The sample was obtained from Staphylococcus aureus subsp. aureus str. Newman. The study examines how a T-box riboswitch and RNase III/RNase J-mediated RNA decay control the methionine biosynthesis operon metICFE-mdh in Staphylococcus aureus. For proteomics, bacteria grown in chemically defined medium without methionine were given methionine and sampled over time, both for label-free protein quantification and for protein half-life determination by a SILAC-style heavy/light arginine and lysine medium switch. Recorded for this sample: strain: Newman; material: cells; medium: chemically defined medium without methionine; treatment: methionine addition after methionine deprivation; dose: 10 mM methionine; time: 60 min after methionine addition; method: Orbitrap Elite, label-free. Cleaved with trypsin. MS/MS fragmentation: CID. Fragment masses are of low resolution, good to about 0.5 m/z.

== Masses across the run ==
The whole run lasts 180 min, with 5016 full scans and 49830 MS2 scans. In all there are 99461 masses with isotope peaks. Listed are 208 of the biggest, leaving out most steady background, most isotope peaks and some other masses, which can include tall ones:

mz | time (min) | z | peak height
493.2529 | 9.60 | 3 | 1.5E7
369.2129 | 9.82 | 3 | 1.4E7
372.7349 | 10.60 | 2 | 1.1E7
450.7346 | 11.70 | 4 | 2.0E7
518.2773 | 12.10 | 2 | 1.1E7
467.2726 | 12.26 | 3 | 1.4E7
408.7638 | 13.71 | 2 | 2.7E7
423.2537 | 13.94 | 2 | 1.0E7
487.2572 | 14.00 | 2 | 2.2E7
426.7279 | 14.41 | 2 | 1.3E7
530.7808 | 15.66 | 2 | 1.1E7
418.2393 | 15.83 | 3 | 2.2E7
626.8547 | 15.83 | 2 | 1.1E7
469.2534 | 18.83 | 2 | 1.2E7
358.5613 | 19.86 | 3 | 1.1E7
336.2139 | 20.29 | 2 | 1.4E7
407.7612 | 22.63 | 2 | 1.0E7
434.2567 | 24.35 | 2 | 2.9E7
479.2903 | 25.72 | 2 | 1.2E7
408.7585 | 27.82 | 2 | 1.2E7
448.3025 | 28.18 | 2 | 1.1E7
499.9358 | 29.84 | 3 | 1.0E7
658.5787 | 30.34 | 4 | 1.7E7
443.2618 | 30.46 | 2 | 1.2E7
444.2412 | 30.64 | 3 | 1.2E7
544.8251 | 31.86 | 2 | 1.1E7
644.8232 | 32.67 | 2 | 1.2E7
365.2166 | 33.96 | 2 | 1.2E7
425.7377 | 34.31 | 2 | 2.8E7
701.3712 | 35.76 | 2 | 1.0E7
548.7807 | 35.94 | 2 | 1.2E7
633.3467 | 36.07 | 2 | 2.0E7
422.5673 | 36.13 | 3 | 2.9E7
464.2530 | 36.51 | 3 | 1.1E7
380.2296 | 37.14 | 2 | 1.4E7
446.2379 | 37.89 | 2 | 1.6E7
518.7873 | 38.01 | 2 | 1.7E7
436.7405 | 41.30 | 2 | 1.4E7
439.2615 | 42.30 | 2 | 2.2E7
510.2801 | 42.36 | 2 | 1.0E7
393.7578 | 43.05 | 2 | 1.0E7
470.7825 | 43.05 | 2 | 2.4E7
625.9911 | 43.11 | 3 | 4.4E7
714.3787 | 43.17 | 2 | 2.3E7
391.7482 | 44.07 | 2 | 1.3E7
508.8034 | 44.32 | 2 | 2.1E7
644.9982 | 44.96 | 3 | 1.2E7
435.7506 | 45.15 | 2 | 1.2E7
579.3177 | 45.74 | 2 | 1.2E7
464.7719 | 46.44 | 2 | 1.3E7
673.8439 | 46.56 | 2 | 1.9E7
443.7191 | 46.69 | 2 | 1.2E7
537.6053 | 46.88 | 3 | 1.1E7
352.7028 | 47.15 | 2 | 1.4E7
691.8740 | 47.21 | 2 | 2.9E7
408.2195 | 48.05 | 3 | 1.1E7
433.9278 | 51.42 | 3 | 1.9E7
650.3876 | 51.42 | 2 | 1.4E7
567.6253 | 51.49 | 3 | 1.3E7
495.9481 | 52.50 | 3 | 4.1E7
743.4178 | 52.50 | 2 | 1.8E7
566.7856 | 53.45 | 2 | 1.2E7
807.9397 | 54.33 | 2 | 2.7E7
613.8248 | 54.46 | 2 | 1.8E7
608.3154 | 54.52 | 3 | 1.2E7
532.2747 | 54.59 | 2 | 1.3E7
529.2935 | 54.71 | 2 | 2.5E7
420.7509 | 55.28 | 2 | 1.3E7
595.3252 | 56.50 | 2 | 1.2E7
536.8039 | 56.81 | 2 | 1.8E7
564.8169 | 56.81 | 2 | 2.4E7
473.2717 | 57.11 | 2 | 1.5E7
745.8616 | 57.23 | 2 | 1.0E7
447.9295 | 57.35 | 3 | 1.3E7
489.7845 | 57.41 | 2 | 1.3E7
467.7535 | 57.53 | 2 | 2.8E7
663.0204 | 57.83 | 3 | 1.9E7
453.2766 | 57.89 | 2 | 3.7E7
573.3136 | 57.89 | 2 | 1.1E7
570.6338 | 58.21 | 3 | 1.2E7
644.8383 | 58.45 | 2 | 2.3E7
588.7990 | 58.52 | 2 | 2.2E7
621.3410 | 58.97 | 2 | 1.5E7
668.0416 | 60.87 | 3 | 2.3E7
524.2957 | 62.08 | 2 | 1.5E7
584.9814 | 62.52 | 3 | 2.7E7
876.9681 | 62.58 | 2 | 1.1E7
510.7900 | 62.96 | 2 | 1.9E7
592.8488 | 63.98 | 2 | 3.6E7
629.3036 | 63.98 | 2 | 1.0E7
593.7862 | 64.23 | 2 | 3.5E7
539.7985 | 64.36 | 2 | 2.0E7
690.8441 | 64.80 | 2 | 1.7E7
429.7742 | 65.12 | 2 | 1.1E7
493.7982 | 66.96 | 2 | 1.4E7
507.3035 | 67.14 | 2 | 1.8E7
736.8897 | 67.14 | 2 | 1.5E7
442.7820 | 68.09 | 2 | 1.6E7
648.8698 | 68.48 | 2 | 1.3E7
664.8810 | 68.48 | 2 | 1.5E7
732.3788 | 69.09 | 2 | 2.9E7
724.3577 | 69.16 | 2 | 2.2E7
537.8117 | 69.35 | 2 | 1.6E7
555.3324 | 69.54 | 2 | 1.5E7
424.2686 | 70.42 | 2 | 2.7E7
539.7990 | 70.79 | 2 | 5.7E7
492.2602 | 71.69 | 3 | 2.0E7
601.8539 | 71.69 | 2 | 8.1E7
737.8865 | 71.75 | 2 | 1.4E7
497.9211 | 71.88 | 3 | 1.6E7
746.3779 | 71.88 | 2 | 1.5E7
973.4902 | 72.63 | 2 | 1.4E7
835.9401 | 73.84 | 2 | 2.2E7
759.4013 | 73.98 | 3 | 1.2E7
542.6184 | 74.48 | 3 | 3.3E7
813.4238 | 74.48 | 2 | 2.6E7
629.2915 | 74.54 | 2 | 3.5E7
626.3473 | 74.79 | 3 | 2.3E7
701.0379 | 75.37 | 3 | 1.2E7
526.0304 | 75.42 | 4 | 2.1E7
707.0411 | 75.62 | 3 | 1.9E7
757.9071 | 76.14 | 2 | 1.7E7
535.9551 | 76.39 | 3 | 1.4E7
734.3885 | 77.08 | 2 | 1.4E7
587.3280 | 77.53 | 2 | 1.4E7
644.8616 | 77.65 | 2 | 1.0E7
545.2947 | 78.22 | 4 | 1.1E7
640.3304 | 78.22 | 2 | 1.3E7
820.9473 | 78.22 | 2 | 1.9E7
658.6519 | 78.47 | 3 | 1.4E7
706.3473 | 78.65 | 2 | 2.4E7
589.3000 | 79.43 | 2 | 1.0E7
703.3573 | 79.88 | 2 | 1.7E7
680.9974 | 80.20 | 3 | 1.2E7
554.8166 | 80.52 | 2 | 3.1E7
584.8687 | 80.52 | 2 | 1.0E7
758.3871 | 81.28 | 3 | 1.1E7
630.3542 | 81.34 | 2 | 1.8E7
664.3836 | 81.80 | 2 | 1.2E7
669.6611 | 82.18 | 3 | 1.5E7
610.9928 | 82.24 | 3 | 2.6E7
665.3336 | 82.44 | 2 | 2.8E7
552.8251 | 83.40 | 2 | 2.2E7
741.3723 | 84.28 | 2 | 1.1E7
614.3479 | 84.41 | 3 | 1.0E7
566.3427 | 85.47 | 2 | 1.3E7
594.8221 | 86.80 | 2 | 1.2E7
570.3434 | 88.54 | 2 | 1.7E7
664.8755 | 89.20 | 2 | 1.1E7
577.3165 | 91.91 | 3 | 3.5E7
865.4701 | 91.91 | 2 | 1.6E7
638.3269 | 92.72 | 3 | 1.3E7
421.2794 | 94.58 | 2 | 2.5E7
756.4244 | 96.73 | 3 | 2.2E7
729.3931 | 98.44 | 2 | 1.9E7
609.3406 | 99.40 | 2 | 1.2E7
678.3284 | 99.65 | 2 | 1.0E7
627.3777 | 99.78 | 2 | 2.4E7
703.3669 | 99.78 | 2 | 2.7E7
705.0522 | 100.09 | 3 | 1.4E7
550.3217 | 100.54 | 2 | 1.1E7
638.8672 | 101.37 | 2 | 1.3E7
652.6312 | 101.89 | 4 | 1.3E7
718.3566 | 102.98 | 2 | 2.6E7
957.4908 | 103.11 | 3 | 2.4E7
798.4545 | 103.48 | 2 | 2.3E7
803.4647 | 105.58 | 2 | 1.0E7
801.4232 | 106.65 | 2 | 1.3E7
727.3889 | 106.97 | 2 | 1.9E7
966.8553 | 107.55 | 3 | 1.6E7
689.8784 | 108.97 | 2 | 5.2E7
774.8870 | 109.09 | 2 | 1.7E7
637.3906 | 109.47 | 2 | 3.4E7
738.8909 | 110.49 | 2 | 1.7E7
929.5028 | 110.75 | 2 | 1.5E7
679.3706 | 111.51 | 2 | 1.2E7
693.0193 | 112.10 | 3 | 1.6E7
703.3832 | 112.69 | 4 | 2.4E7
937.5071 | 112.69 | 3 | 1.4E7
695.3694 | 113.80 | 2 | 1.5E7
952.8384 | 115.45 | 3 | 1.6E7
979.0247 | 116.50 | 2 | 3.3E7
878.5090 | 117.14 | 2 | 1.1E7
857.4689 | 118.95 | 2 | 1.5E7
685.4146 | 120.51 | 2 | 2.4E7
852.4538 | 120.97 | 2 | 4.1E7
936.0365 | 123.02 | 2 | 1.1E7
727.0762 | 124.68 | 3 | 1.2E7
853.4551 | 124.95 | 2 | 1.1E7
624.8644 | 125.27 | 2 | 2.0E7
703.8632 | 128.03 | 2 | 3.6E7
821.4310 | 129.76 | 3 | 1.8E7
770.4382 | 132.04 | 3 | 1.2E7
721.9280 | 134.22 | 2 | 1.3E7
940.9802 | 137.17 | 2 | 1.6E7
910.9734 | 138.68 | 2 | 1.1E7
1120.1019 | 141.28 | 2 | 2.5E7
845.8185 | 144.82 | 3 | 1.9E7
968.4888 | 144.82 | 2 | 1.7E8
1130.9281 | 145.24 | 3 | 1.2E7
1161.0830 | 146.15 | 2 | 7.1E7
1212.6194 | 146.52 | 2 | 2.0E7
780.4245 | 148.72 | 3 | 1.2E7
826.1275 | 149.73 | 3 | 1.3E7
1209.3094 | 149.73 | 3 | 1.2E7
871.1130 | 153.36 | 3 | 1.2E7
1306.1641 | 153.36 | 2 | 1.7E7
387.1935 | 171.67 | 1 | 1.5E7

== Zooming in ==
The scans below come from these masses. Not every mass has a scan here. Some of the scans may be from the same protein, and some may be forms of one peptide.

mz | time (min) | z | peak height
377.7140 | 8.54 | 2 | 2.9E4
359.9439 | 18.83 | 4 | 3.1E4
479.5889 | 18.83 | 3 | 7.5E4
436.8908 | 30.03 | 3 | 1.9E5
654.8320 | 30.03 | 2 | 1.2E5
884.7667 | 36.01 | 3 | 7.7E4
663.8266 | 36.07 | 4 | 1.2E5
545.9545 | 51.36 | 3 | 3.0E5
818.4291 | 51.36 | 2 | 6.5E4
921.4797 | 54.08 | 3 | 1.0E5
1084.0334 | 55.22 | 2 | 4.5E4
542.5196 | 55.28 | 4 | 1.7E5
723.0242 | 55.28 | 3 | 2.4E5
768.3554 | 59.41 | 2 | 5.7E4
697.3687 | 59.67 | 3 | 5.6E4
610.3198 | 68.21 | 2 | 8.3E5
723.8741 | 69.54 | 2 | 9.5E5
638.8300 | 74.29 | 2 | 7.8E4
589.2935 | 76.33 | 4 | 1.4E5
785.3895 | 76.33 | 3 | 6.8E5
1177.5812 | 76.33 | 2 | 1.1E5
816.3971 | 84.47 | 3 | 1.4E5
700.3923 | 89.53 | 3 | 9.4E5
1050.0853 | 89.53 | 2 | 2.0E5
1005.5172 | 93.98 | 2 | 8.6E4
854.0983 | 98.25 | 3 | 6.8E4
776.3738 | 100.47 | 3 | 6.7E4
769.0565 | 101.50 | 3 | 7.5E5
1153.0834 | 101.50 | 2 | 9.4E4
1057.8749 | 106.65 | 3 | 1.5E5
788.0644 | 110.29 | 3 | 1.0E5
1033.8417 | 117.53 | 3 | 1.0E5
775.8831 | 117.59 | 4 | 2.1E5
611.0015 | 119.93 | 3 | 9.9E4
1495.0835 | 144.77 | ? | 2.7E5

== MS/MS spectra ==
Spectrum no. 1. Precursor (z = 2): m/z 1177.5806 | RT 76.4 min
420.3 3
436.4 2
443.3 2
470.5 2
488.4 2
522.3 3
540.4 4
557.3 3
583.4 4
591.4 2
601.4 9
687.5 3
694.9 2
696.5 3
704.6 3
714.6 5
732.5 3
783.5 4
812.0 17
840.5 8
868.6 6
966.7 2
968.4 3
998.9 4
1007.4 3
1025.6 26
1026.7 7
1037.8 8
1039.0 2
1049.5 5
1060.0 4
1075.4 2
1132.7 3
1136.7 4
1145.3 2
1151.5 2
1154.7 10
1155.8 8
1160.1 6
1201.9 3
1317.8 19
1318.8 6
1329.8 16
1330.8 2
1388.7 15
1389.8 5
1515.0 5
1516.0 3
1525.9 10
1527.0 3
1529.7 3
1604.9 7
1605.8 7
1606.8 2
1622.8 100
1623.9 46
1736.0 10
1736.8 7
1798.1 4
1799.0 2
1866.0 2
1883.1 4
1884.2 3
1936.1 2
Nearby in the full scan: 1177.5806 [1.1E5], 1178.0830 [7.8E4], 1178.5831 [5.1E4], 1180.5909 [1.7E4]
Peptide candidates:
- SGLTLFLPHAYEGQGPEHSSAR, 99%
From: 2-oxoglutarate dehydrogenase E1 component (odhA, A6QGW6)
Labelled peaks: y15 at 1622.8, y15 isotope at 1623.9, y10 at 1025.6, y12 at 1317.8, y15++ at 812.0, b12 at 1329.8, y13 at 1388.7, y11 at 1154.7, y16 at 1736.0, y14 at 1525.9, b6-H2O at 601.4, y11 isotope at 1155.8, b10 at 1037.8, y8 at 840.5, y10 isotope at 1026.7, y15-H2O at 1604.9, y12 isotope at 1318.8, y16++ at 868.6, b7-H2O at 714.6, b14 at 1515.0, y13 isotope at 1389.8, y7 at 783.5, y17 at 1883.1, b17 at 1798.1, y5-NH3 at 540.4, y11-H2O at 1136.7, y18++ at 998.9, b7 at 732.5, y14 isotope at 1527.0, b14 isotope at 1516.0, y5 at 557.3, y4 at 420.3, y17 isotope at 1884.2, a7 at 704.6, y17-NH3 at 1866.0, y13++ at 694.9, b9 at 966.7, b12 isotope at 1330.8, b17 isotope at 1799.0, a6 at 591.4

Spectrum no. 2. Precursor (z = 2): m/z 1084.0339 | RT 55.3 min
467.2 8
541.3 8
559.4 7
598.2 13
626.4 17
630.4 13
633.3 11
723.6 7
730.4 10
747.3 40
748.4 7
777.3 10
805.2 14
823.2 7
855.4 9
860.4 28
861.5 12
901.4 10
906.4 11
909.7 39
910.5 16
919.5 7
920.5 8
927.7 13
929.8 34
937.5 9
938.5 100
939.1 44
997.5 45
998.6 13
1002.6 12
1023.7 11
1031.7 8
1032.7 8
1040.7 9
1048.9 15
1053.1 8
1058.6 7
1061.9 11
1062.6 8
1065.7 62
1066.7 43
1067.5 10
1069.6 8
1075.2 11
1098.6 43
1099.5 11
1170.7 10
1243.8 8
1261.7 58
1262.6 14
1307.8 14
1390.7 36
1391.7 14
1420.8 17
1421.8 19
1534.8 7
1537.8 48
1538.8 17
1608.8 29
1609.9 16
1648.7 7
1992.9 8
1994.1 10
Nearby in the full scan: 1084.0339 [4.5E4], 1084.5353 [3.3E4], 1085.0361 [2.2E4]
Peptide candidates:
- YKGPIAFEYTHINNNTER, 99%
From: 2-oxoglutarate dehydrogenase E1 component (odhA, A6QGW6)
Labelled peaks: y16++ at 938.5, y10 at 1261.7, y12 at 1537.8, y8 at 997.5, y9 at 1098.6, y6 at 747.3, y11 at 1390.7, y13 at 1608.8, y7 at 860.4, b12 at 1420.8, y12 isotope at 1538.8, y13 isotope at 1609.9, y13++ at 805.2, b11 at 1307.8, y11 isotope at 1391.7, y10 isotope at 1262.6, y8 isotope at 998.6, b6 at 630.4, y17++ at 1002.6, y9 isotope at 1099.5, b8 at 906.4, parent-H2O++ at 1075.2, y5 at 633.3, y6-NH3 at 730.4, b10 at 1170.7, b7 at 777.3, b17 at 1992.9, b9 at 1069.6, b5-H2O at 541.3, b14 at 1648.7, b13 at 1534.8, y6 isotope at 748.4, b5 at 559.4

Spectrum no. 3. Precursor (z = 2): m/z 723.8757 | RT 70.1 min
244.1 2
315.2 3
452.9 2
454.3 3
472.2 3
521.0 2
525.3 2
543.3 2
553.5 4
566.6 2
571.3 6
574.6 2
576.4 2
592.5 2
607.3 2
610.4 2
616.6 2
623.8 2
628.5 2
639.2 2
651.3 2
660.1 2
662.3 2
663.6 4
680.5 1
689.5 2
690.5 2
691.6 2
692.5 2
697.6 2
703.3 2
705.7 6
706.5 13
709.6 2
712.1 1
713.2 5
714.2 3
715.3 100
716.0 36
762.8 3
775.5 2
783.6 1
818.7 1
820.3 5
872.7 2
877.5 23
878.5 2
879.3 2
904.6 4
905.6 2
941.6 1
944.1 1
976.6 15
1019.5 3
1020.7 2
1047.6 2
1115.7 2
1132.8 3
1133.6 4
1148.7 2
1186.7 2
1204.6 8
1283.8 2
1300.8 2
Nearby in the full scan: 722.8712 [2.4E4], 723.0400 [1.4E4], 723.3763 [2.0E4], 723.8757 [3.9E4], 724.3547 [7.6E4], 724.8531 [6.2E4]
Peptide candidates:
- QSVLDEIRETEK, 99%
From: S1 motif domain-containing protein (NWMN_0825, A0A0H3K7R9)
Labelled peaks: parent-H2O++ at 715.3, y7 at 904.6, y8 at 1019.5, y9 at 1132.8, b3 at 315.2, y7 isotope at 905.6, b11-NH3 at 1283.8, y7++ at 452.9, b5-H2O at 525.3, y6 at 775.5, y10++ at 616.6

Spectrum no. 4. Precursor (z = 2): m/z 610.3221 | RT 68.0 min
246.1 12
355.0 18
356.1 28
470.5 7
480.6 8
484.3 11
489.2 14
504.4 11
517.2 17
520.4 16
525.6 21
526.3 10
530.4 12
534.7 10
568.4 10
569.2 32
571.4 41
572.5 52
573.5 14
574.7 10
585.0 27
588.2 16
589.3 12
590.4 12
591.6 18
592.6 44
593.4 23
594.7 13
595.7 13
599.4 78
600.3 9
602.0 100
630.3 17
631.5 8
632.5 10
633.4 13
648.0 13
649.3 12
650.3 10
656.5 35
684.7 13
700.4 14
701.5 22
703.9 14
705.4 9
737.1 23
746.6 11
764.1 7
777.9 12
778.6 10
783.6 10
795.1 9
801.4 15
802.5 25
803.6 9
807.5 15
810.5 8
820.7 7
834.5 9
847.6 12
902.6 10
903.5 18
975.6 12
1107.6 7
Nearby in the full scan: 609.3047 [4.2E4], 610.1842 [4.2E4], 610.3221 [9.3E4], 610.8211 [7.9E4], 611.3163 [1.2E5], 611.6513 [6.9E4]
Peptide candidates:
- IGFTTEPIDAR, 99%
From: 2-oxoglutarate dehydrogenase E1 component (odhA, A6QGW6)
Labelled peaks: y5 at 571.4, b5 at 520.4, y7 at 801.4, y6 at 700.4, b6 at 649.3, y2 at 246.1, b7 at 746.6, y8 at 902.6

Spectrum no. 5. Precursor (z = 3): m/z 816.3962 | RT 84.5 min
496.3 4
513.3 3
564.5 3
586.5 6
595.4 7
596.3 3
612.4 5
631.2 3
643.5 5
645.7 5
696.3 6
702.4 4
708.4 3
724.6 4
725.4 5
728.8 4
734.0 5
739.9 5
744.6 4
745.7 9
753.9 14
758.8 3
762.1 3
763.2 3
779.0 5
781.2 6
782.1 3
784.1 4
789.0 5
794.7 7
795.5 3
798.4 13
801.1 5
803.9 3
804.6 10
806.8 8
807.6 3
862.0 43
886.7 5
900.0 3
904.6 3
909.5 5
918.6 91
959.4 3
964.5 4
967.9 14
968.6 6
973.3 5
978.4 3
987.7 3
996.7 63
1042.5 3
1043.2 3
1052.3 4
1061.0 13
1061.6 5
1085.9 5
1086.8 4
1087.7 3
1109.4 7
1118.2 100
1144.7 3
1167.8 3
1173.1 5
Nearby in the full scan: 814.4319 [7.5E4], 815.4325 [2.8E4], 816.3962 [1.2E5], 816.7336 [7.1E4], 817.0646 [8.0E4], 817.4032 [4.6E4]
Peptide candidates:
- LVNEGVISEDEM[Oxidation]HSFIEQVQK, 99%
From: 2-oxoglutarate dehydrogenase E1 component (odhA, A6QGW6)
Labelled peaks: y19++ at 1118.2, y15++ at 918.6, y17++ at 996.7, y14++ at 862.0, y12++ at 753.9, y16++ at 967.9, y18++ at 1061.0, y19+++ or y12-NH3++ at 745.7, b6 at 612.4, b7 at 725.4, b5 at 513.3, y8 at 978.4

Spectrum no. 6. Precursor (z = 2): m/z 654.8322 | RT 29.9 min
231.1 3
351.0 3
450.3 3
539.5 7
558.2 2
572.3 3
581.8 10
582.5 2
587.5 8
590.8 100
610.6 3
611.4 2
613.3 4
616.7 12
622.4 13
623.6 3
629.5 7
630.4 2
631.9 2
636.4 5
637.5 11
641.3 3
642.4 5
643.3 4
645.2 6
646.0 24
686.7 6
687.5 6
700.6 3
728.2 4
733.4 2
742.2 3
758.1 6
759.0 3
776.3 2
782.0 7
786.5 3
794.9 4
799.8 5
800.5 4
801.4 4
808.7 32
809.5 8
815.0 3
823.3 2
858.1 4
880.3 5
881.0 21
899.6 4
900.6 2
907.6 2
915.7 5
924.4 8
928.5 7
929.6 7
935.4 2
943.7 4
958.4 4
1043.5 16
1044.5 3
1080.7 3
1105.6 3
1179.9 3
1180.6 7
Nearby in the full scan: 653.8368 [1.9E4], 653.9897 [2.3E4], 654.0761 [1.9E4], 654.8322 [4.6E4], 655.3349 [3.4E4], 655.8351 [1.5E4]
Peptide candidates:
- KHDSVEYVFGK, 99%
From: 2-oxoglutarate dehydrogenase E1 component (odhA, A6QGW6)
Labelled peaks: y10++ at 590.8, parent-H2O++ at 646.0, y9 at 1043.5, b10++ or y10-H2O++ at 581.8, y10 at 1180.6, y8 at 928.5, y5 at 613.3, b8 at 958.4, b9 at 1105.6, y9 isotope at 1044.5

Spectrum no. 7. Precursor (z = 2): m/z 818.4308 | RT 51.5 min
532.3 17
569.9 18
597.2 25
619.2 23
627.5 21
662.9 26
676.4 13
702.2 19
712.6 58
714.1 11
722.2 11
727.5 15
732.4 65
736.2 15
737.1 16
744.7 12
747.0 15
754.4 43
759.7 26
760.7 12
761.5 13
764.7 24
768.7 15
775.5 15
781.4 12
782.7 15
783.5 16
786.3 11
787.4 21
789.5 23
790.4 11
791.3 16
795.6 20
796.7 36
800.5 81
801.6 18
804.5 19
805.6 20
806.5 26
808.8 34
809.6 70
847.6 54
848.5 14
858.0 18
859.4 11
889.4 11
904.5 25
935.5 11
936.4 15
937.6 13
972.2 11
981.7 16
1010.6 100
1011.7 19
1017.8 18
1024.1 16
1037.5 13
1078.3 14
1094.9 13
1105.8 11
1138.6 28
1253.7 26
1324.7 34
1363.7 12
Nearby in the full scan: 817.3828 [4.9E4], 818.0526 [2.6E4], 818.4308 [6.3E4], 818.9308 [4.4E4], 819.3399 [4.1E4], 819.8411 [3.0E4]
Peptide candidates:
- VLVADKYDLSYHGR, 99%
From: 2-oxoglutarate dehydrogenase E1 component (odhA, A6QGW6)
Labelled peaks: y8 at 1010.6, parent-H2O++ at 809.6, y6 at 732.4, y12++ at 712.6, y7 at 847.6, y11 at 1324.7, y9 at 1138.6, y10 at 1253.7, y11++ at 662.9, b8 at 904.5, y5 at 619.2, b7 at 789.5, y10++ at 627.5, y8 isotope at 1011.7, y9++ at 569.9, y4 at 532.3, y7 isotope at 848.5, a7 at 761.5, b7 isotope at 790.4

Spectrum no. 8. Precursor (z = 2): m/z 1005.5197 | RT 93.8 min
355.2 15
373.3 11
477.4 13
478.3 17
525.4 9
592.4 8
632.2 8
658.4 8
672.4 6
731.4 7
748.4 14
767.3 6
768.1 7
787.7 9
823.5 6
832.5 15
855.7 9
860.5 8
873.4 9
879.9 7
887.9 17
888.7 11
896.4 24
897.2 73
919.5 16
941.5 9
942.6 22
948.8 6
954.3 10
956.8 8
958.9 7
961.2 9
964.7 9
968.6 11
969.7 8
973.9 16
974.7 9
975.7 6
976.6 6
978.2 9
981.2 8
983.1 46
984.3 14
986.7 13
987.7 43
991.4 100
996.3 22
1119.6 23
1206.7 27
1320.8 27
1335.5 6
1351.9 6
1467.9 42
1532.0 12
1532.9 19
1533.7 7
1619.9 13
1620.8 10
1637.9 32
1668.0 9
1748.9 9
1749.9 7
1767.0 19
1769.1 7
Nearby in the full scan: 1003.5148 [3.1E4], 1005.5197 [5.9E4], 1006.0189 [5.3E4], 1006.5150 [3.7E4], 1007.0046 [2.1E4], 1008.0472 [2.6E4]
Peptide candidates:
- IQTSIFNSISNM[Oxidation]TAIEPK, 90%
From: Uncharacterized protein (NWMN_1430, A0A0H3KGP0)
Labelled peaks: y13 at 1467.9, b15 at 1637.9, y11 at 1206.7, y12 at 1320.8, y10 at 1119.6, b16 at 1767.0, y8 at 919.5, y3-H2O at 355.2, b15-H2O at 1619.9, y3 at 373.3, b16-H2O at 1748.9, y15 at 1668.0, b8-H2O at 873.4, b5-H2O at 525.4, y6 at 658.4, y16 at 1769.1, b6-H2O at 672.4, a9 at 976.6

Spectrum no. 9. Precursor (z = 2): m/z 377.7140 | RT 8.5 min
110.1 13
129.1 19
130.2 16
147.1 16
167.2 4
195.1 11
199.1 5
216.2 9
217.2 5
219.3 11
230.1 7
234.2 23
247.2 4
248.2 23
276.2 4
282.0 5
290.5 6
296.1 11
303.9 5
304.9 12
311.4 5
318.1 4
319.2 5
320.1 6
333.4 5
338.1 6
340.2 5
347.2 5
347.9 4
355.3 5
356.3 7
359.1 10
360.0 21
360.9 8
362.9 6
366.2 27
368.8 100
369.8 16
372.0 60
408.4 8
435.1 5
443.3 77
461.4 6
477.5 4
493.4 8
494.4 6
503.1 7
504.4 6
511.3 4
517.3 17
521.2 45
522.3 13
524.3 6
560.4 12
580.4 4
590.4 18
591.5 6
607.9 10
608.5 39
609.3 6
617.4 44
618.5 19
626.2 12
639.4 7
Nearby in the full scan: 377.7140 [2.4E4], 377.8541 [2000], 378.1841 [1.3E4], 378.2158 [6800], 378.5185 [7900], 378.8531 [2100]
Peptide candidates:
- HGVNISK, 99%
From: Uncharacterized protein (NWMN_1430, A0A0H3KGP0)
Labelled peaks: parent-H2O++ at 368.8, b5 at 521.2, y6 at 617.4, b6 at 608.5, y2 at 234.2, y6 isotope at 618.5, y1-H2O at 129.1, b6-H2O at 590.4, y1 at 147.1, b5 isotope at 522.3, y5 at 560.4, b6++ at 304.9, b2 at 195.1, y2-H2O at 216.2, b4 at 408.4, b6-H2O isotope at 591.5, y4 at 461.4, b5-NH3 at 504.4, y3 at 347.2, a6 at 580.4, a2 at 167.2, b3-H2O at 276.2

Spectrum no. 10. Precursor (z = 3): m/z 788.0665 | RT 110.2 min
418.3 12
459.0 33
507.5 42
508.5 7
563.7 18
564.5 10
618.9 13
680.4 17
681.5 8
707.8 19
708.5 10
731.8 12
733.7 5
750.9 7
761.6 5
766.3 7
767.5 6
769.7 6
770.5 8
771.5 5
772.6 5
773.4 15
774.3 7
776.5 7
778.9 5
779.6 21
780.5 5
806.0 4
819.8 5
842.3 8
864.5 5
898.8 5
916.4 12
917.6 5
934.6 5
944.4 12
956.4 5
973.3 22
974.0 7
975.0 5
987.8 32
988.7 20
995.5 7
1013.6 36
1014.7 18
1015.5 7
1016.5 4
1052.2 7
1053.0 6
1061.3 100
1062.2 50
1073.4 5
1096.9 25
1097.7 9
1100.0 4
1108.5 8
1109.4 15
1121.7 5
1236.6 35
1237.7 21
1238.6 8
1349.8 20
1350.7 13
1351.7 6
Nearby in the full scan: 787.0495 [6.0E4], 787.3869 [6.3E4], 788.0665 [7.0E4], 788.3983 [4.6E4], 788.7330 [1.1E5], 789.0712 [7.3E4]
Peptide candidates:
- [Carbamidomethyl]-IAFSC[Carbamidomethyl]VEKEDIPHVFDSIAK, 85%
From: Aspartate transaminase (NWMN_1871, A0A0H3K9C1)
Labelled peaks: y18++ at 1061.3, y9++ at 507.5, y9 at 1013.6, b10 at 1236.6, y8++ at 459.0, y17++ at 987.8, y19++ at 1096.9, b16++ at 973.3, y7 at 779.6, b10 isotope at 1237.7, b11 at 1349.8, y18+++ at 707.8, y10++ at 563.7, y9 isotope at 1014.7, y6 at 680.4, b10++ at 618.9, b11 isotope at 1350.7, y4 at 418.3, y19+++ at 731.8, y8 at 916.4, y16++ at 944.4, b19++ at 1108.5, b14++ at 842.3, y6 isotope at 681.5, y9-H2O at 995.5, y18-H2O++ at 1052.2, y8 isotope at 917.6, y7 isotope at 780.5, y7-H2O at 761.6, b9 at 1121.7, b7 at 864.5

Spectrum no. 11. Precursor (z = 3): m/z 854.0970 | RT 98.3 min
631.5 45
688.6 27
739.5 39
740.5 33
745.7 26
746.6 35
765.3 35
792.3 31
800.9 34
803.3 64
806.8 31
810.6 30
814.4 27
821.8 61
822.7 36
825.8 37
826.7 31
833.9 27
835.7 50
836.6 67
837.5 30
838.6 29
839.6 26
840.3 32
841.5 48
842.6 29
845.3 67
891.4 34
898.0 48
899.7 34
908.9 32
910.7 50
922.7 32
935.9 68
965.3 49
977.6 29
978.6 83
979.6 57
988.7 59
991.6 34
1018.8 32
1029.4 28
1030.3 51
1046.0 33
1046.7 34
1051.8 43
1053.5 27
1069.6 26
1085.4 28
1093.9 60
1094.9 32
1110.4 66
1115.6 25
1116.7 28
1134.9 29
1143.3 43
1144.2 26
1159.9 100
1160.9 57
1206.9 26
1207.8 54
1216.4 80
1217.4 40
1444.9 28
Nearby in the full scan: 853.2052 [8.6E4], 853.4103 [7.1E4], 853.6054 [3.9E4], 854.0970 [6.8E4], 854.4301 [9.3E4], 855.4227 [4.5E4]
Peptide candidates:
- KLVNEGVISEDEMHSFIEQVQK selected as M+1, 80%
- KLVN[Deamidated]EGVISEDEMHSFIEQVQK, 15%
From: 2-oxoglutarate dehydrogenase E1 component (odhA, A6QGW6)
Labelled peaks under the best match: y20++ at 1159.9, y8 at 978.6, y21++ at 1216.4, y19++ at 1110.4, b19++ at 1093.9, y17++ at 988.7, y8 isotope at 979.6, y15++ at 910.7, b17++ at 965.3, y5 at 631.5, b20++ at 1143.3, y7 at 891.4, b16++ at 908.9, y13++ at 810.6, b18++ at 1029.4, b13 at 1444.9, y11++ at 688.6, b10 at 1069.6, b21++ or y21-H2O++ at 1206.9, y12++ at 745.7, y9 at 1115.6

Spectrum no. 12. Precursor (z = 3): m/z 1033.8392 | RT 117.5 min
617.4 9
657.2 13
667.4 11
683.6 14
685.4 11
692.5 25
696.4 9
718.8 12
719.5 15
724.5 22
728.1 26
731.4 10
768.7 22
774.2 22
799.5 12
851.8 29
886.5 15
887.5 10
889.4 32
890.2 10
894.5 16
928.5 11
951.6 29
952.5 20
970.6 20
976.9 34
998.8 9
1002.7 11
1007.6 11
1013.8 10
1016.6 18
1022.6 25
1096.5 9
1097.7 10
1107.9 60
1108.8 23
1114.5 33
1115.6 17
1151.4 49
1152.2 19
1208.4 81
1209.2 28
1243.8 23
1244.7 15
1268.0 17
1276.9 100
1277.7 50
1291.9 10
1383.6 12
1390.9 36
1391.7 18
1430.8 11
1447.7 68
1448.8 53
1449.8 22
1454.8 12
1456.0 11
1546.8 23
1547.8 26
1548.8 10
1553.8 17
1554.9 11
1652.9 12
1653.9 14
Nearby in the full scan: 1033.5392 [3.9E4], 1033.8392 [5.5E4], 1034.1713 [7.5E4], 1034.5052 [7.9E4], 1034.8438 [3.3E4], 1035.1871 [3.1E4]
Peptide candidates:
- ATFDIHNSPLSEAAVVGFEYGYNVENKK, 99%
From: 2-oxoglutarate dehydrogenase E1 component (odhA, A6QGW6)
Labelled peaks: y23++ at 1276.9, y22++ at 1208.4, y12 at 1447.7, y20++ at 1107.9, y12 isotope at 1448.8, y21++ at 1151.4, y11 or y25++ at 1390.9, y26+++ at 976.9, y9 at 1114.5, y24+++ at 889.4, y23+++ at 851.8, y8 at 951.6, b14++ at 728.1, y13 isotope at 1547.8, b13++ at 692.5, y13 at 1546.8, y10 at 1243.8, y12++ at 724.5, y13++ at 774.2, b15-H2O++ at 768.7, y8 isotope at 952.5, y9 isotope at 1115.6, b15 at 1553.8, y7 or y16++ at 894.5, y10 isotope at 1244.7, b8 at 886.5, b16 isotope at 1653.9, b12++ at 657.2, b16 at 1652.9, b13 at 1383.6, b14 at 1454.8, b7 at 799.5, y12-NH3 at 1430.8, b15 isotope at 1554.9, b6-H2O at 667.4, b6 at 685.4, y18++ at 1002.7, b14 isotope at 1456.0, y6 at 731.4, b24++ at 1291.9, b8 isotope at 887.5, b10 or y9-H2O at 1096.5, y5 at 617.4

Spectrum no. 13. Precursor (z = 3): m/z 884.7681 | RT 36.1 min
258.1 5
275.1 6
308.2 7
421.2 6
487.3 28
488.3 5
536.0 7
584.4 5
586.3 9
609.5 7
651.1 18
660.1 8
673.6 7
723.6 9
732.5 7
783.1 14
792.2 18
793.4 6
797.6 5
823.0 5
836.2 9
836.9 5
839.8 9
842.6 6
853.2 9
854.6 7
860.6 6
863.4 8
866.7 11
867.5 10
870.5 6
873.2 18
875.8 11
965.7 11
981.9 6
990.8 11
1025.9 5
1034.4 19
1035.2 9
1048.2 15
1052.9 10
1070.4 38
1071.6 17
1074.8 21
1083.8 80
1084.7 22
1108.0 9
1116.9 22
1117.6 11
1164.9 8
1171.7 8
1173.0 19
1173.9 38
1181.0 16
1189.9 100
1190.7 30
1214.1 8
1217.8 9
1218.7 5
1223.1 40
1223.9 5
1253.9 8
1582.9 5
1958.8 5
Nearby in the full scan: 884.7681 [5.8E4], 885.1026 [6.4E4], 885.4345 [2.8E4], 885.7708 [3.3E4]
Peptide candidates:
- HAVLHDEQTGETYTPLHHVPDQK, 99%
From: 2-oxoglutarate dehydrogenase E1 component (odhA, A6QGW6)
Labelled peaks: b21++ at 1189.9, b19++ at 1083.8, y9 at 1070.4, y4 at 487.3, y19++ at 1116.9, y20++ at 1173.0, b18++ at 1034.4, b14++ at 792.2, b21-NH3++ or b21-H2O++ at 1181.0, y18++ at 1048.2, y13++ or b14-H2O++ at 783.1, b17++ at 965.7, y17++ at 990.8, b11 at 1217.8, y5 at 586.3, y6 at 723.6, y19-NH3++ or y19-H2O++ at 1108.0, b22+++ at 836.2, y15-H2O++ at 853.2, b12++ at 660.1, b22++ at 1253.9, y10 at 1171.7, b3 at 308.2, b13-H2O++ at 732.5, b11++ at 609.5, y7-H2O at 842.6, y2 at 275.1, b4 at 421.2, y7 at 860.6, b14 at 1582.9, b11 isotope at 1218.7, y2-NH3 at 258.1, y4 isotope at 488.3

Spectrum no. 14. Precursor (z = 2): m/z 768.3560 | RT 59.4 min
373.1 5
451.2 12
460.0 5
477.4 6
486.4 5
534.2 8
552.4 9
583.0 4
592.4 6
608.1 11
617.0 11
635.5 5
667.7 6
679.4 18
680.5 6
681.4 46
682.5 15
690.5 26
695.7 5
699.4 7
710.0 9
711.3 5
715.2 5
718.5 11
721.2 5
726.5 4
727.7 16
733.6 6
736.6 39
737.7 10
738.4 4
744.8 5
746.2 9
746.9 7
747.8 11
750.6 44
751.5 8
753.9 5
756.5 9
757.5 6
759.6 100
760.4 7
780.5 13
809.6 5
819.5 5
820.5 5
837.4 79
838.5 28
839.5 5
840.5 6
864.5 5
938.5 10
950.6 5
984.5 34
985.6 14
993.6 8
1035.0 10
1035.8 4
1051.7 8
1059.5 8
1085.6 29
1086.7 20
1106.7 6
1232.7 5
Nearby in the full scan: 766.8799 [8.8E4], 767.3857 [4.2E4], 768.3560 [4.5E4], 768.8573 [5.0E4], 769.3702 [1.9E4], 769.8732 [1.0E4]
Peptide candidates:
- VGFM[Oxidation]TFGTSDQTTK, 99%
From: Aspartate transaminase (NWMN_1871, A0A0H3K9C1)
Labelled peaks: parent-H2O++ at 759.6, y8 at 837.4, b6-H2O at 681.4, y9 at 984.5, y10 at 1085.6, y8 isotope at 838.5, y12++ at 690.5, y10 isotope at 1086.7, y6 at 679.4, b6-H2O isotope at 682.5, y9 isotope at 985.6, y7 at 780.5, b4 at 451.2, y11++ at 617.0, b7 at 756.5, y13-H2O++ at 710.0, b5 at 552.4, b5-H2O at 534.2, b10 at 1059.5, b6 at 699.4, y6 isotope at 680.5, y4 at 477.4, y5 at 592.4, b7 isotope at 757.5, y11 at 1232.7, y8-H2O at 819.5, b7-H2O at 738.4

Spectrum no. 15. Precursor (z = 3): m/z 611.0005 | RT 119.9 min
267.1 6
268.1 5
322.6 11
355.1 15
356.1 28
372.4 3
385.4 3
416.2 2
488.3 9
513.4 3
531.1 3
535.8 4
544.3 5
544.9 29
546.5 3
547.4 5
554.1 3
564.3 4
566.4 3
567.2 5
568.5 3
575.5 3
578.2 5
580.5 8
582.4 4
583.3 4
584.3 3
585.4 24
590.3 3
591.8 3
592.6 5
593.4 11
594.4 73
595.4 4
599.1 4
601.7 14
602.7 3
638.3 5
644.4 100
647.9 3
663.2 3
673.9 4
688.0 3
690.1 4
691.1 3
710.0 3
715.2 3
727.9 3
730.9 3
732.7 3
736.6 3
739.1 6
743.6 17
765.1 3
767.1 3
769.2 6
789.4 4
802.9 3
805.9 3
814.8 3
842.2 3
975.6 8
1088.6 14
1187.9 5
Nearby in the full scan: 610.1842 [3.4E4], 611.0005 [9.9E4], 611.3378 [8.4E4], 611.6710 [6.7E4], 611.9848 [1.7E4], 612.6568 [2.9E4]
Peptide candidates:
- RFSIEGVDALVPMLQR, 99%
From: 2-oxoglutarate dehydrogenase E1 component (odhA, A6QGW6)
Labelled peaks: y5 at 644.4, b11++ at 594.4, b10++ at 544.9, b11-H2O++ at 585.4, y6 at 743.6, b10 at 1088.6, y5++ at 322.6, b9++ at 488.3, b9 at 975.6, b11 at 1187.9, y4 at 547.4

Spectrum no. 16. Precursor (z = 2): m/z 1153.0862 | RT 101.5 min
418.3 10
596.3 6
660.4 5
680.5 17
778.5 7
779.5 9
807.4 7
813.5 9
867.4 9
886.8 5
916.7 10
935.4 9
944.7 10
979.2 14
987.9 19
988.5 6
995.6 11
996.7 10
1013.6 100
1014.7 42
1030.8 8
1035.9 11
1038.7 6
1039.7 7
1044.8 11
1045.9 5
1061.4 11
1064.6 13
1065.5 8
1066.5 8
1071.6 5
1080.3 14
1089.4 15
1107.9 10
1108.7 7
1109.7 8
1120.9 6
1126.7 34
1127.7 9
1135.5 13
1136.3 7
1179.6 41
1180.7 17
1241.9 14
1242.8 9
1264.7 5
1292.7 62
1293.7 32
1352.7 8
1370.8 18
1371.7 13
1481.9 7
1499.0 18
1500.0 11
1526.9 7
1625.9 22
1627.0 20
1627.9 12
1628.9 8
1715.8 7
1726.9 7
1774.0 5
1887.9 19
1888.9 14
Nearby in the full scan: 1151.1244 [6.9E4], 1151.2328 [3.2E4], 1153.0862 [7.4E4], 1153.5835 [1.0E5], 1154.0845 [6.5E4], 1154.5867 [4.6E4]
Relative to scan 10, the neutral mass is about 57.02 Da lighter. Recurring here: scan 10's y4, y6, y7, y8, y9 and y18++. Shifted by that mass, divided by the ion's charge: scan 10's b7 to 807.4, b9 to 1064.6, b10 to 1179.6, b11 to 1292.7, b14++ to 813.5.
Peptide candidates:
- IAFSC[Carbamidomethyl]VEKEDIPHVFDSIAK, 99%
From: Aspartate transaminase (NWMN_1871, A0A0H3K9C1)
Labelled peaks: y9 at 1013.6, b11 at 1292.7, y9 isotope at 1014.7, b10 at 1179.6, y10 at 1126.7, b11 isotope at 1293.7, b14 at 1625.9, b14 isotope at 1627.0, b16 at 1887.9, y17++ or b17++ at 987.9, y13 at 1499.0, y12 at 1370.8, b10 isotope at 1180.7, y6 at 680.5, y11 at 1241.9, b16 isotope at 1888.9, b19++ at 1080.3, b9 at 1064.6, y14 at 1627.9, y9-H2O at 995.6, y18++ at 1061.4, y13 isotope at 1500.0, b18++ at 1044.8, y4 at 418.3, y8 at 916.7, y7 at 779.5, y10 isotope at 1127.7, b8 at 935.4, b14++ at 813.5, y11 isotope at 1242.8, y10-NH3 at 1109.7, b9 isotope at 1065.5, y14 isotope at 1628.9, y12-H2O at 1352.7, b13 at 1526.9, y13-NH3 at 1481.9, b7 at 807.4, y15 at 1726.9, a11 at 1264.7, b6-H2O at 660.4

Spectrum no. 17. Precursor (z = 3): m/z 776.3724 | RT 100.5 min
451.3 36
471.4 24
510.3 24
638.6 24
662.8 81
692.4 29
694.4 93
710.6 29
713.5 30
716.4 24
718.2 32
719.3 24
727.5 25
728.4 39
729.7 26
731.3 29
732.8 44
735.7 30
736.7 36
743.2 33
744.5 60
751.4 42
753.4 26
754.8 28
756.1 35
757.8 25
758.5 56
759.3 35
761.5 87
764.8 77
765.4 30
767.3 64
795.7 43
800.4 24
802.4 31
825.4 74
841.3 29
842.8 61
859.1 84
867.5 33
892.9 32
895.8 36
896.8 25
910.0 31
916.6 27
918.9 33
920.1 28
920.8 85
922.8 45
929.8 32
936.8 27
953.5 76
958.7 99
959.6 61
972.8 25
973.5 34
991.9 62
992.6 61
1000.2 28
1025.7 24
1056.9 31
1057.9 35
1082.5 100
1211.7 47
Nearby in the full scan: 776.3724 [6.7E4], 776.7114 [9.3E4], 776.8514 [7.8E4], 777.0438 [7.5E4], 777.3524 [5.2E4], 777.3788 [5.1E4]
Peptide candidates: unidentified

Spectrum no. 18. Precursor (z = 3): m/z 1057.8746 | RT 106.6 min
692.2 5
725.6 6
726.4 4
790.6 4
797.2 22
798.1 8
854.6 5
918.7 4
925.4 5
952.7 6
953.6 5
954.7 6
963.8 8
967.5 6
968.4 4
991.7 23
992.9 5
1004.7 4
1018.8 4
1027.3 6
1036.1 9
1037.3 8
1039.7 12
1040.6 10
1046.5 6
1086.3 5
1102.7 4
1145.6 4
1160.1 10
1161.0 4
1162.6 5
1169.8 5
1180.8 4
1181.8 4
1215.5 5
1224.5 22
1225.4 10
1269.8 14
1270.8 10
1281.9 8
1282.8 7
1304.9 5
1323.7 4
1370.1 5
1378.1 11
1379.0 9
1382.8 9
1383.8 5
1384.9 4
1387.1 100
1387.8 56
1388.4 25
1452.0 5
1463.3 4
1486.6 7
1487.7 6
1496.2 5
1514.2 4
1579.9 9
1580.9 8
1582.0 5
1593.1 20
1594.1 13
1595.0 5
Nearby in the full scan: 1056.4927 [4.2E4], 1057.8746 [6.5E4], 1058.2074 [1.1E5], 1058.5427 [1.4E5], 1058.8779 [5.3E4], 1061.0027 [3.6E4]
Peptide candidates:
- TVAKPIDEFTSGGFEPILTESYQADKVTK, 99%
From: 2-oxoglutarate dehydrogenase E1 component (odhA, A6QGW6)
Labelled peaks: y25++ at 1387.1, y14++ at 797.2, y22++ at 1224.5, y14 at 1593.1, y11 at 1269.8, y14 isotope at 1594.1, y9 at 1039.7, y21++ at 1160.1, y11 isotope at 1270.8, b15 at 1579.9, y12 at 1382.8, b15 isotope at 1580.9, y23++ at 1281.9, y17++ at 963.8, y27++ at 1486.6, b7 at 725.6, y8 at 952.7, y20++ at 1086.3, b8 at 854.6, y12 isotope at 1383.8, b10 at 1102.7, b15++ at 790.6

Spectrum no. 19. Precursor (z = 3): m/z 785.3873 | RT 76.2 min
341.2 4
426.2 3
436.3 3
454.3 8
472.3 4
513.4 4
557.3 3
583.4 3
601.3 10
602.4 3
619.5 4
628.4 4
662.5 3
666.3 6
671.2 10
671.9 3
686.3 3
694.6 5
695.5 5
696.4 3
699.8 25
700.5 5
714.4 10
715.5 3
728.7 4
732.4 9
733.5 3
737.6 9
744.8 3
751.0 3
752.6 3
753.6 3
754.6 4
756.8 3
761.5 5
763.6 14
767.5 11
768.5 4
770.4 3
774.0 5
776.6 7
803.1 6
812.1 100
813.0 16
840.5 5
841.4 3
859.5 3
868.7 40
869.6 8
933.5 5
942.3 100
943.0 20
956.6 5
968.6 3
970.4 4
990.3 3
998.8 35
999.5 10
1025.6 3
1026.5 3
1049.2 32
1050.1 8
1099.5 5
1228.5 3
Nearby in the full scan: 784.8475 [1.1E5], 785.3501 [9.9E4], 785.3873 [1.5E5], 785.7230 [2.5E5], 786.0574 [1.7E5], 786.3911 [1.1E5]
The same neutral mass as scan 1, in a different charge state and at about the same time. The peaks in common include scan 1's b7, y5, y8, y15++, y16++ and y18++.
Peptide candidates:
- SGLTLFLPHAYEGQGPEHSSAR, 99%
From: 2-oxoglutarate dehydrogenase E1 component (odhA, A6QGW6)
Labelled peaks: y15++ at 812.1, y17++ at 942.3, y16++ at 868.7, y18++ at 998.8, y19++ at 1049.2, y19+++ at 699.8, y14++ at 763.6, b7-H2O at 714.4, b7 at 732.4, y20+++ at 737.6, b5-H2O at 454.3, y8 at 840.5, b6 at 619.5, b5 at 472.3, b4-H2O at 341.2, y8 isotope at 841.4, b7-H2O isotope at 715.5, b7 isotope at 733.5, y6 at 686.3, y5 at 557.3

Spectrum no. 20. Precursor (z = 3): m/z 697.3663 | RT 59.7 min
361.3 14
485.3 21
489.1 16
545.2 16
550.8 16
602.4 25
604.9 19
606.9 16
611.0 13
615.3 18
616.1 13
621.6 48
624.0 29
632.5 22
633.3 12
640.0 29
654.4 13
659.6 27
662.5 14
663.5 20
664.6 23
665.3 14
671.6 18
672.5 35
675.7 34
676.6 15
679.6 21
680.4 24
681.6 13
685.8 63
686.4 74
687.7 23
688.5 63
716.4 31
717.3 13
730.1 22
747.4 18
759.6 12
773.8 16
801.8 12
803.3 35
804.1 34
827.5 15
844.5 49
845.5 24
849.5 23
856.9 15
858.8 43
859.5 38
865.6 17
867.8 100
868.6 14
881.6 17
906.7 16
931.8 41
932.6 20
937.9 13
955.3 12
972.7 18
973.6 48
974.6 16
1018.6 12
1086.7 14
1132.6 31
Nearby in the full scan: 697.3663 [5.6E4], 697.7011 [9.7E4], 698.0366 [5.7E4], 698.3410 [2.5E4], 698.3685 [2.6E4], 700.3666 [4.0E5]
Peptide candidates:
- NNKQFDKEIEQNIQTLK, 99%
From: Aspartate transaminase (NWMN_1871, A0A0H3K9C1)
Labelled peaks: y14++ at 867.8, y7 at 844.5, y8 at 973.6, y15+++ at 621.6, y15++ at 931.8, y11++ at 672.5, y13++ at 803.3, y6 at 716.4, b10++ at 624.0, y5 at 602.4, y7 isotope at 845.5, y12++ at 730.1, b5 at 632.5, b4 at 485.3, b6 at 747.4, b16++ at 972.7, b14++ at 865.6, y8 isotope at 974.6, y7-NH3 at 827.5, y3 at 361.3, y9 at 1086.7, y6 isotope at 717.3, b5 isotope at 633.3

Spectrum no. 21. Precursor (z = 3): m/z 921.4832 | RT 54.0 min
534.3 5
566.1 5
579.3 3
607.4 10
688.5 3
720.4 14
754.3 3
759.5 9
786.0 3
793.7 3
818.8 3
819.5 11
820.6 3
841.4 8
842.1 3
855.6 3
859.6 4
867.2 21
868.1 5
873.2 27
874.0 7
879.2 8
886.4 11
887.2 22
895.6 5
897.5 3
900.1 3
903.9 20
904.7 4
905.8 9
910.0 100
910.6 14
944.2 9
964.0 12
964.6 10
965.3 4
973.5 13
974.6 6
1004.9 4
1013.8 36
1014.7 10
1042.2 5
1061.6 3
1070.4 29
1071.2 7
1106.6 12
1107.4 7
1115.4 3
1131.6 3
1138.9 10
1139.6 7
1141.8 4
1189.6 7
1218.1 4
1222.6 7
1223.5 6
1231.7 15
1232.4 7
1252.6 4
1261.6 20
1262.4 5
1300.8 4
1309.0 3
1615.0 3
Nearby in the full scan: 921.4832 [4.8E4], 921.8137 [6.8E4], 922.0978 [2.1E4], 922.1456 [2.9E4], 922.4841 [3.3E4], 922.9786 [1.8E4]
Peptide candidates: no peptide assigned

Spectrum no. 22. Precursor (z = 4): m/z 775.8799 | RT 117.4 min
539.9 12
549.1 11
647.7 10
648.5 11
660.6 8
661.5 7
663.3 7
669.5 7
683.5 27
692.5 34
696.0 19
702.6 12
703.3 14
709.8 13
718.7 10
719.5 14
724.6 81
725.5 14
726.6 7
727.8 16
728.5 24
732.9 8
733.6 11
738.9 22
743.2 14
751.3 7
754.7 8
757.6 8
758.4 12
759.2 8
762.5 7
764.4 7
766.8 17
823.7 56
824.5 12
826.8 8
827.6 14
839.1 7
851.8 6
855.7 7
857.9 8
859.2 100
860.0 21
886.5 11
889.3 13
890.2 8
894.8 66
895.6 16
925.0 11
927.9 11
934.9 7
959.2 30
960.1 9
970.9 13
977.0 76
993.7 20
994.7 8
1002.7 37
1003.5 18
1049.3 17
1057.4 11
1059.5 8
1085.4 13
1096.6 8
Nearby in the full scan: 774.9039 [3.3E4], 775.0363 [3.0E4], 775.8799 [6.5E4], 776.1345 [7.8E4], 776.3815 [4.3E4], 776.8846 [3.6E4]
Peptide candidates:
- ATFDIHNSPLSEAAVVGFEYGYNVEN[Deamidated]KK, 50%
- ATFDIHNSPLSEAAVVGFEYGYN[Deamidated]VENKK, 45%
From: 2-oxoglutarate dehydrogenase E1 component (odhA, A6QGW6)
Labelled peaks under the best match: y15++ at 859.2, y26+++ at 977.0, y16++ at 894.8, y14++ at 823.7, y18++ at 1002.7, b13++ at 692.5, b19++ at 993.7, b14++ at 727.8, b8 at 886.5, b16++ at 826.8, b10 at 1096.6, y19++ at 1059.5, b17++ at 855.7

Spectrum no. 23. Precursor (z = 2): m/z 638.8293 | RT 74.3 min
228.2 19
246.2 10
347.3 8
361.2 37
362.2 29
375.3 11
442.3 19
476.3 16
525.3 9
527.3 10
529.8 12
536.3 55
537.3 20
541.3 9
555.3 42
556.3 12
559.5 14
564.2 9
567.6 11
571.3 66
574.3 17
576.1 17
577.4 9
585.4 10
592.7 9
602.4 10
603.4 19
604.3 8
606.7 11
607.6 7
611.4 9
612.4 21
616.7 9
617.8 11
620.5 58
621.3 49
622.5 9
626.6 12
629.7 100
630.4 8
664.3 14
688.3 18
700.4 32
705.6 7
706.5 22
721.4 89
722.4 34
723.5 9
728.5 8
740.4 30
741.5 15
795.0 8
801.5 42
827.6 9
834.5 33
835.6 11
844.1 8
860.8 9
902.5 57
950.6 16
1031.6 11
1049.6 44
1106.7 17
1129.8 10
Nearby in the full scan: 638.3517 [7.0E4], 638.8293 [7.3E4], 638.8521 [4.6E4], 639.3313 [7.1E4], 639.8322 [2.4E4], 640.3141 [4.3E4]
Compared with scan 4, the neutral mass is about 57.01 Da heavier. The peaks in common include scan 4's y2, y5, y6, y7 and y8. Shifted by that mass: that scan's b5 to 577.4, b6 to 706.5.
Peptide candidates:
- [Carbamidomethyl]-IGFTTEPIDAR, 80%
From: 2-oxoglutarate dehydrogenase E1 component (odhA, A6QGW6), if the peptide is right
Labelled peaks: parent-H2O++ at 629.7, y5 at 571.3, y8 at 902.5, y9 at 1049.6, y7 at 801.5, y3 at 361.2, y6 at 700.4, b6 at 706.5, b2 at 228.2, b6-H2O at 688.3, y10 at 1106.7, b4 at 476.3, b3 at 375.3, b9 at 1031.6, y2 at 246.2, y9++ at 525.3, b5 at 577.4, a3 at 347.3

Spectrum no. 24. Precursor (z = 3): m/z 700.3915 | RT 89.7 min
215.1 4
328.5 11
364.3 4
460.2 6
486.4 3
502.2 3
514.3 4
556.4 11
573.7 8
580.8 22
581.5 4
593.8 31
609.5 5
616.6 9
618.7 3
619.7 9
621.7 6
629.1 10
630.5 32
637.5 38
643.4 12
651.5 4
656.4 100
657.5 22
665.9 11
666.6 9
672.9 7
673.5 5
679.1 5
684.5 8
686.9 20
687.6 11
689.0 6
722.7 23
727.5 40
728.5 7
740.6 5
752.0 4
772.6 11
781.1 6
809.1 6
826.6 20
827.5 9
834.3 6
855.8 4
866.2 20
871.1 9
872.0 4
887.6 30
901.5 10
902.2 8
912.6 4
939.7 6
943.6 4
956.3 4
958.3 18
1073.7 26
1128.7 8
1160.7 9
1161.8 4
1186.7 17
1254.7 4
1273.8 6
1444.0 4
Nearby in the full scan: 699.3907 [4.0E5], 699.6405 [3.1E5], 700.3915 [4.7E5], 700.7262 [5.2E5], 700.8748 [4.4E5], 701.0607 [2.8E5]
Peptide candidates:
- IALANNPSHLEIVAPVVEGR, 99%
From: 2-oxoglutarate dehydrogenase E1 component (odhA, A6QGW6)
Labelled peaks: y6 at 656.4, y7 at 727.5, b12++ at 637.5, b14++ at 722.7, y6 isotope at 657.5, b11++ at 580.8, y8 at 826.6, b13++ at 686.9, y16++ at 866.2, y18++ at 958.3, y17++ or b9-NH3 at 901.5, y8 isotope at 827.5, b11 at 1160.7, y7 isotope at 728.5, y15++ at 809.1, y9 at 939.7, b12 at 1273.8, b11 isotope at 1161.8, y7++ at 364.3, b14 at 1444.0, y2-NH3 at 215.1, y14++ at 752.0

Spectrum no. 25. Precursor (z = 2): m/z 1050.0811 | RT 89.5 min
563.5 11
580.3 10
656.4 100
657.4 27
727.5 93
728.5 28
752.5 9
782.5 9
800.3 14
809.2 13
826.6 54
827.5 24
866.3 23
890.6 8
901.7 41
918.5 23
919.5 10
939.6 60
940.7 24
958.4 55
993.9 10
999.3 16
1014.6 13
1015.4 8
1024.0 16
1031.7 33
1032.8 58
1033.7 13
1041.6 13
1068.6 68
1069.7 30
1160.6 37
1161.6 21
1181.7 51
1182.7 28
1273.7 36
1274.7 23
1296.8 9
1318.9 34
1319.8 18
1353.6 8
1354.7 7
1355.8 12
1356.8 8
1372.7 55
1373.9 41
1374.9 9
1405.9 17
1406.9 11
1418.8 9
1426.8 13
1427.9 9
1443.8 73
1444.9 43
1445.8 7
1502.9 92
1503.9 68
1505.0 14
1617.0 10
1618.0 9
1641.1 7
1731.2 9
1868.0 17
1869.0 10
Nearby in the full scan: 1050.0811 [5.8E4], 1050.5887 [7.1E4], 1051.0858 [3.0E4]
The same neutral mass as scan 24, in a different charge state and at about the same time. Recurring here: that scan's b14, y6, y7, y8, y9, y15++, y16++ and y18++.
Peptide candidates:
- IALANNPSHLEIVAPVVEGR, 99%
From: 2-oxoglutarate dehydrogenase E1 component (odhA, A6QGW6)
Labelled peaks: y6 at 656.4, y7 at 727.5, y14 at 1502.9, b14 at 1443.8, y14 isotope at 1503.9, y10 at 1068.6, y9 at 939.6, y18++ at 958.4, b13 at 1372.7, y8 at 826.6, y11 at 1181.7, b14 isotope at 1444.9, y17++ at 901.7, b13 isotope at 1373.9, b11 at 1160.6, b12 at 1273.7, y12 at 1318.9, b10 at 1031.7, y10 isotope at 1069.7, y7 isotope at 728.5, y11 isotope at 1182.7, y6 isotope at 657.4, y9 isotope at 940.7, y8 isotope at 827.5, b9 at 918.5, b12 isotope at 1274.7, y16++ at 866.3, b11 isotope at 1161.6, y12 isotope at 1319.8, b18 at 1868.0, y13 at 1405.9, b10-NH3 at 1014.6, b14-NH3 at 1426.8, y15++ at 809.2, b13-NH3 at 1355.8, y13 isotope at 1406.9, b18 isotope at 1869.0, b9 isotope at 919.5, b6-NH3 at 580.3, y15 at 1617.0, y19++ at 993.9, b14-NH3 isotope at 1427.9, y15 isotope at 1618.0, a9 at 890.6, b13-NH3 isotope at 1356.8, b10-NH3 isotope at 1015.4

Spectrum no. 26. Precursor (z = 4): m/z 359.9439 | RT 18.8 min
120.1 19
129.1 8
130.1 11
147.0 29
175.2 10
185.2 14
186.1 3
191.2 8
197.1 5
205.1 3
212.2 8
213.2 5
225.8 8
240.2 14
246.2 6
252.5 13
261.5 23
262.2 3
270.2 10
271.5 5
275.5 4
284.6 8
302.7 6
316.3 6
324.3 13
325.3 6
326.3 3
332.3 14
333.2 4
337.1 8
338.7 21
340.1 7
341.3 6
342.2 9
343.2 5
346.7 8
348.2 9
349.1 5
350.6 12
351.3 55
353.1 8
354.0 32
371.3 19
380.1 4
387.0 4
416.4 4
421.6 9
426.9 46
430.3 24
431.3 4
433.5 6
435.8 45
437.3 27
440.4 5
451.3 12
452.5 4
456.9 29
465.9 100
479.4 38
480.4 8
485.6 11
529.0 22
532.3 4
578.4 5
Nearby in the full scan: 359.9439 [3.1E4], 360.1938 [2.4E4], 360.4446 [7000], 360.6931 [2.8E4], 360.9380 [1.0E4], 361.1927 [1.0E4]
Peptide candidates:
- KHDSVEYVFGKK, 99%
From: 2-oxoglutarate dehydrogenase E1 component (odhA, A6QGW6)
Labelled peaks: y7++ at 435.8, y4 at 479.4, y1 at 147.0, b7++ at 430.3, y9++ at 529.0, imm F at 120.1, y6++ at 371.3, y4++ at 240.2, y3 at 332.3, b4-NH3 at 451.3, y8++ at 485.6, b3++ at 191.2, y4 isotope at 480.4, y5 at 578.4, b4-NH3 isotope at 452.5

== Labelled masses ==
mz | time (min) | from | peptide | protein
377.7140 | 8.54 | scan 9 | HGVNISK | Uncharacterized protein (A0A0H3KGP0)
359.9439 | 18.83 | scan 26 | KHDSVEYVFGKK | odhA
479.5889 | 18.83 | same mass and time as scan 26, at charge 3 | KHDSVEYVFGKK | odhA
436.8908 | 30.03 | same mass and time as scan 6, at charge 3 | KHDSVEYVFGK | odhA
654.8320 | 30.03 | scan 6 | KHDSVEYVFGK | odhA
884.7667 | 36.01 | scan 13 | HAVLHDEQTGETYTPLHHVPDQK | odhA
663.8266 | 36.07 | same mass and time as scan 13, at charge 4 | HAVLHDEQTGETYTPLHHVPDQK | odhA
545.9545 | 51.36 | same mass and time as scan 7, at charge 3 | VLVADKYDLSYHGR | odhA
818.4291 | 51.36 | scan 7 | VLVADKYDLSYHGR | odhA
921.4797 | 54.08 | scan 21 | not assigned | -
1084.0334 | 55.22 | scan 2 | YKGPIAFEYTHINNNTER | odhA
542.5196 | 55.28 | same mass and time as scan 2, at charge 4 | YKGPIAFEYTHINNNTER | odhA
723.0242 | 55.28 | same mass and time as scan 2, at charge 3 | YKGPIAFEYTHINNNTER | odhA
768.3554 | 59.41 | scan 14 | VGFM[Oxidation]TFGTSDQTTK | Aspartate transaminase (A0A0H3K9C1)
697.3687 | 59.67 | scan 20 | NNKQFDKEIEQNIQTLK | Aspartate transaminase (A0A0H3K9C1)
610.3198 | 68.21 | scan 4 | IGFTTEPIDAR | odhA
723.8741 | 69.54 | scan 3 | QSVLDEIRETEK | S1 motif domain-containing protein (A0A0H3K7R9)
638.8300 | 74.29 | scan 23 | [Carbamidomethyl]-IGFTTEPIDAR (uncertain) | odhA, if the peptide is right
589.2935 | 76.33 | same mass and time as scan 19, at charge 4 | SGLTLFLPHAYEGQGPEHSSAR | odhA
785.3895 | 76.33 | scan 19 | SGLTLFLPHAYEGQGPEHSSAR | odhA
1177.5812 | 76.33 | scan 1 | SGLTLFLPHAYEGQGPEHSSAR | odhA
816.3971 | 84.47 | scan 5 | LVNEGVISEDEM[Oxidation]HSFIEQVQK | odhA
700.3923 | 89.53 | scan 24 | IALANNPSHLEIVAPVVEGR | odhA
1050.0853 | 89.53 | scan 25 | IALANNPSHLEIVAPVVEGR | odhA
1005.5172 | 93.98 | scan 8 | IQTSIFNSISNM[Oxidation]TAIEPK | Uncharacterized protein (A0A0H3KGP0)
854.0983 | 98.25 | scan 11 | KLVNEGVISEDEMHSFIEQVQK selected as M+1 (uncertain) | odhA
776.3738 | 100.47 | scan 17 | not assigned | -
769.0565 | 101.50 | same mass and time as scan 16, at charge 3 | IAFSC[Carbamidomethyl]VEKEDIPHVFDSIAK | Aspartate transaminase (A0A0H3K9C1)
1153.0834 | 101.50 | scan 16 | IAFSC[Carbamidomethyl]VEKEDIPHVFDSIAK | Aspartate transaminase (A0A0H3K9C1)
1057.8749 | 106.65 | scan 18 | TVAKPIDEFTSGGFEPILTESYQADKVTK | odhA
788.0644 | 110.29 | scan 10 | [Carbamidomethyl]-IAFSC[Carbamidomethyl]VEKEDIPHVFDSIAK | Aspartate transaminase (A0A0H3K9C1)
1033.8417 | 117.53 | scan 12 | ATFDIHNSPLSEAAVVGFEYGYNVENKK | odhA
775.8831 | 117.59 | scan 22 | ATFDIHNSPLSEAAVVGFEYGYNVEN[Deamidated]KK (site uncertain) | odhA
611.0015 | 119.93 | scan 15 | RFSIEGVDALVPMLQR | odhA
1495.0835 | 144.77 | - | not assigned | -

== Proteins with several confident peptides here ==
- Scans 1, 2, 4, 5, 6, 7, 11, 12, 13, 15, 18, 19, 22, 24, 25 and 26: 13 peptides of 2-oxoglutarate dehydrogenase E1 component (odhA, A6QGW6). These scans cover residues 145-162, 208-223, 308-327, 391-401, 477-509, 625-675, 710-731, 787-815 and 890-903 of its 932 residues. Scan 23 may belong here too.
- Scans 8 and 9: 2 peptides of Uncharacterized protein (NWMN_1430, A0A0H3KGP0). These scans cover residues 79-85 and 90-107 of its 120 residues.
- Scans 10, 14, 16 and 20: 3 peptides of Aspartate transaminase (NWMN_1871, A0A0H3K9C1). These scans cover residues 278-291, 323-339 and 403-422 of its 428 residues.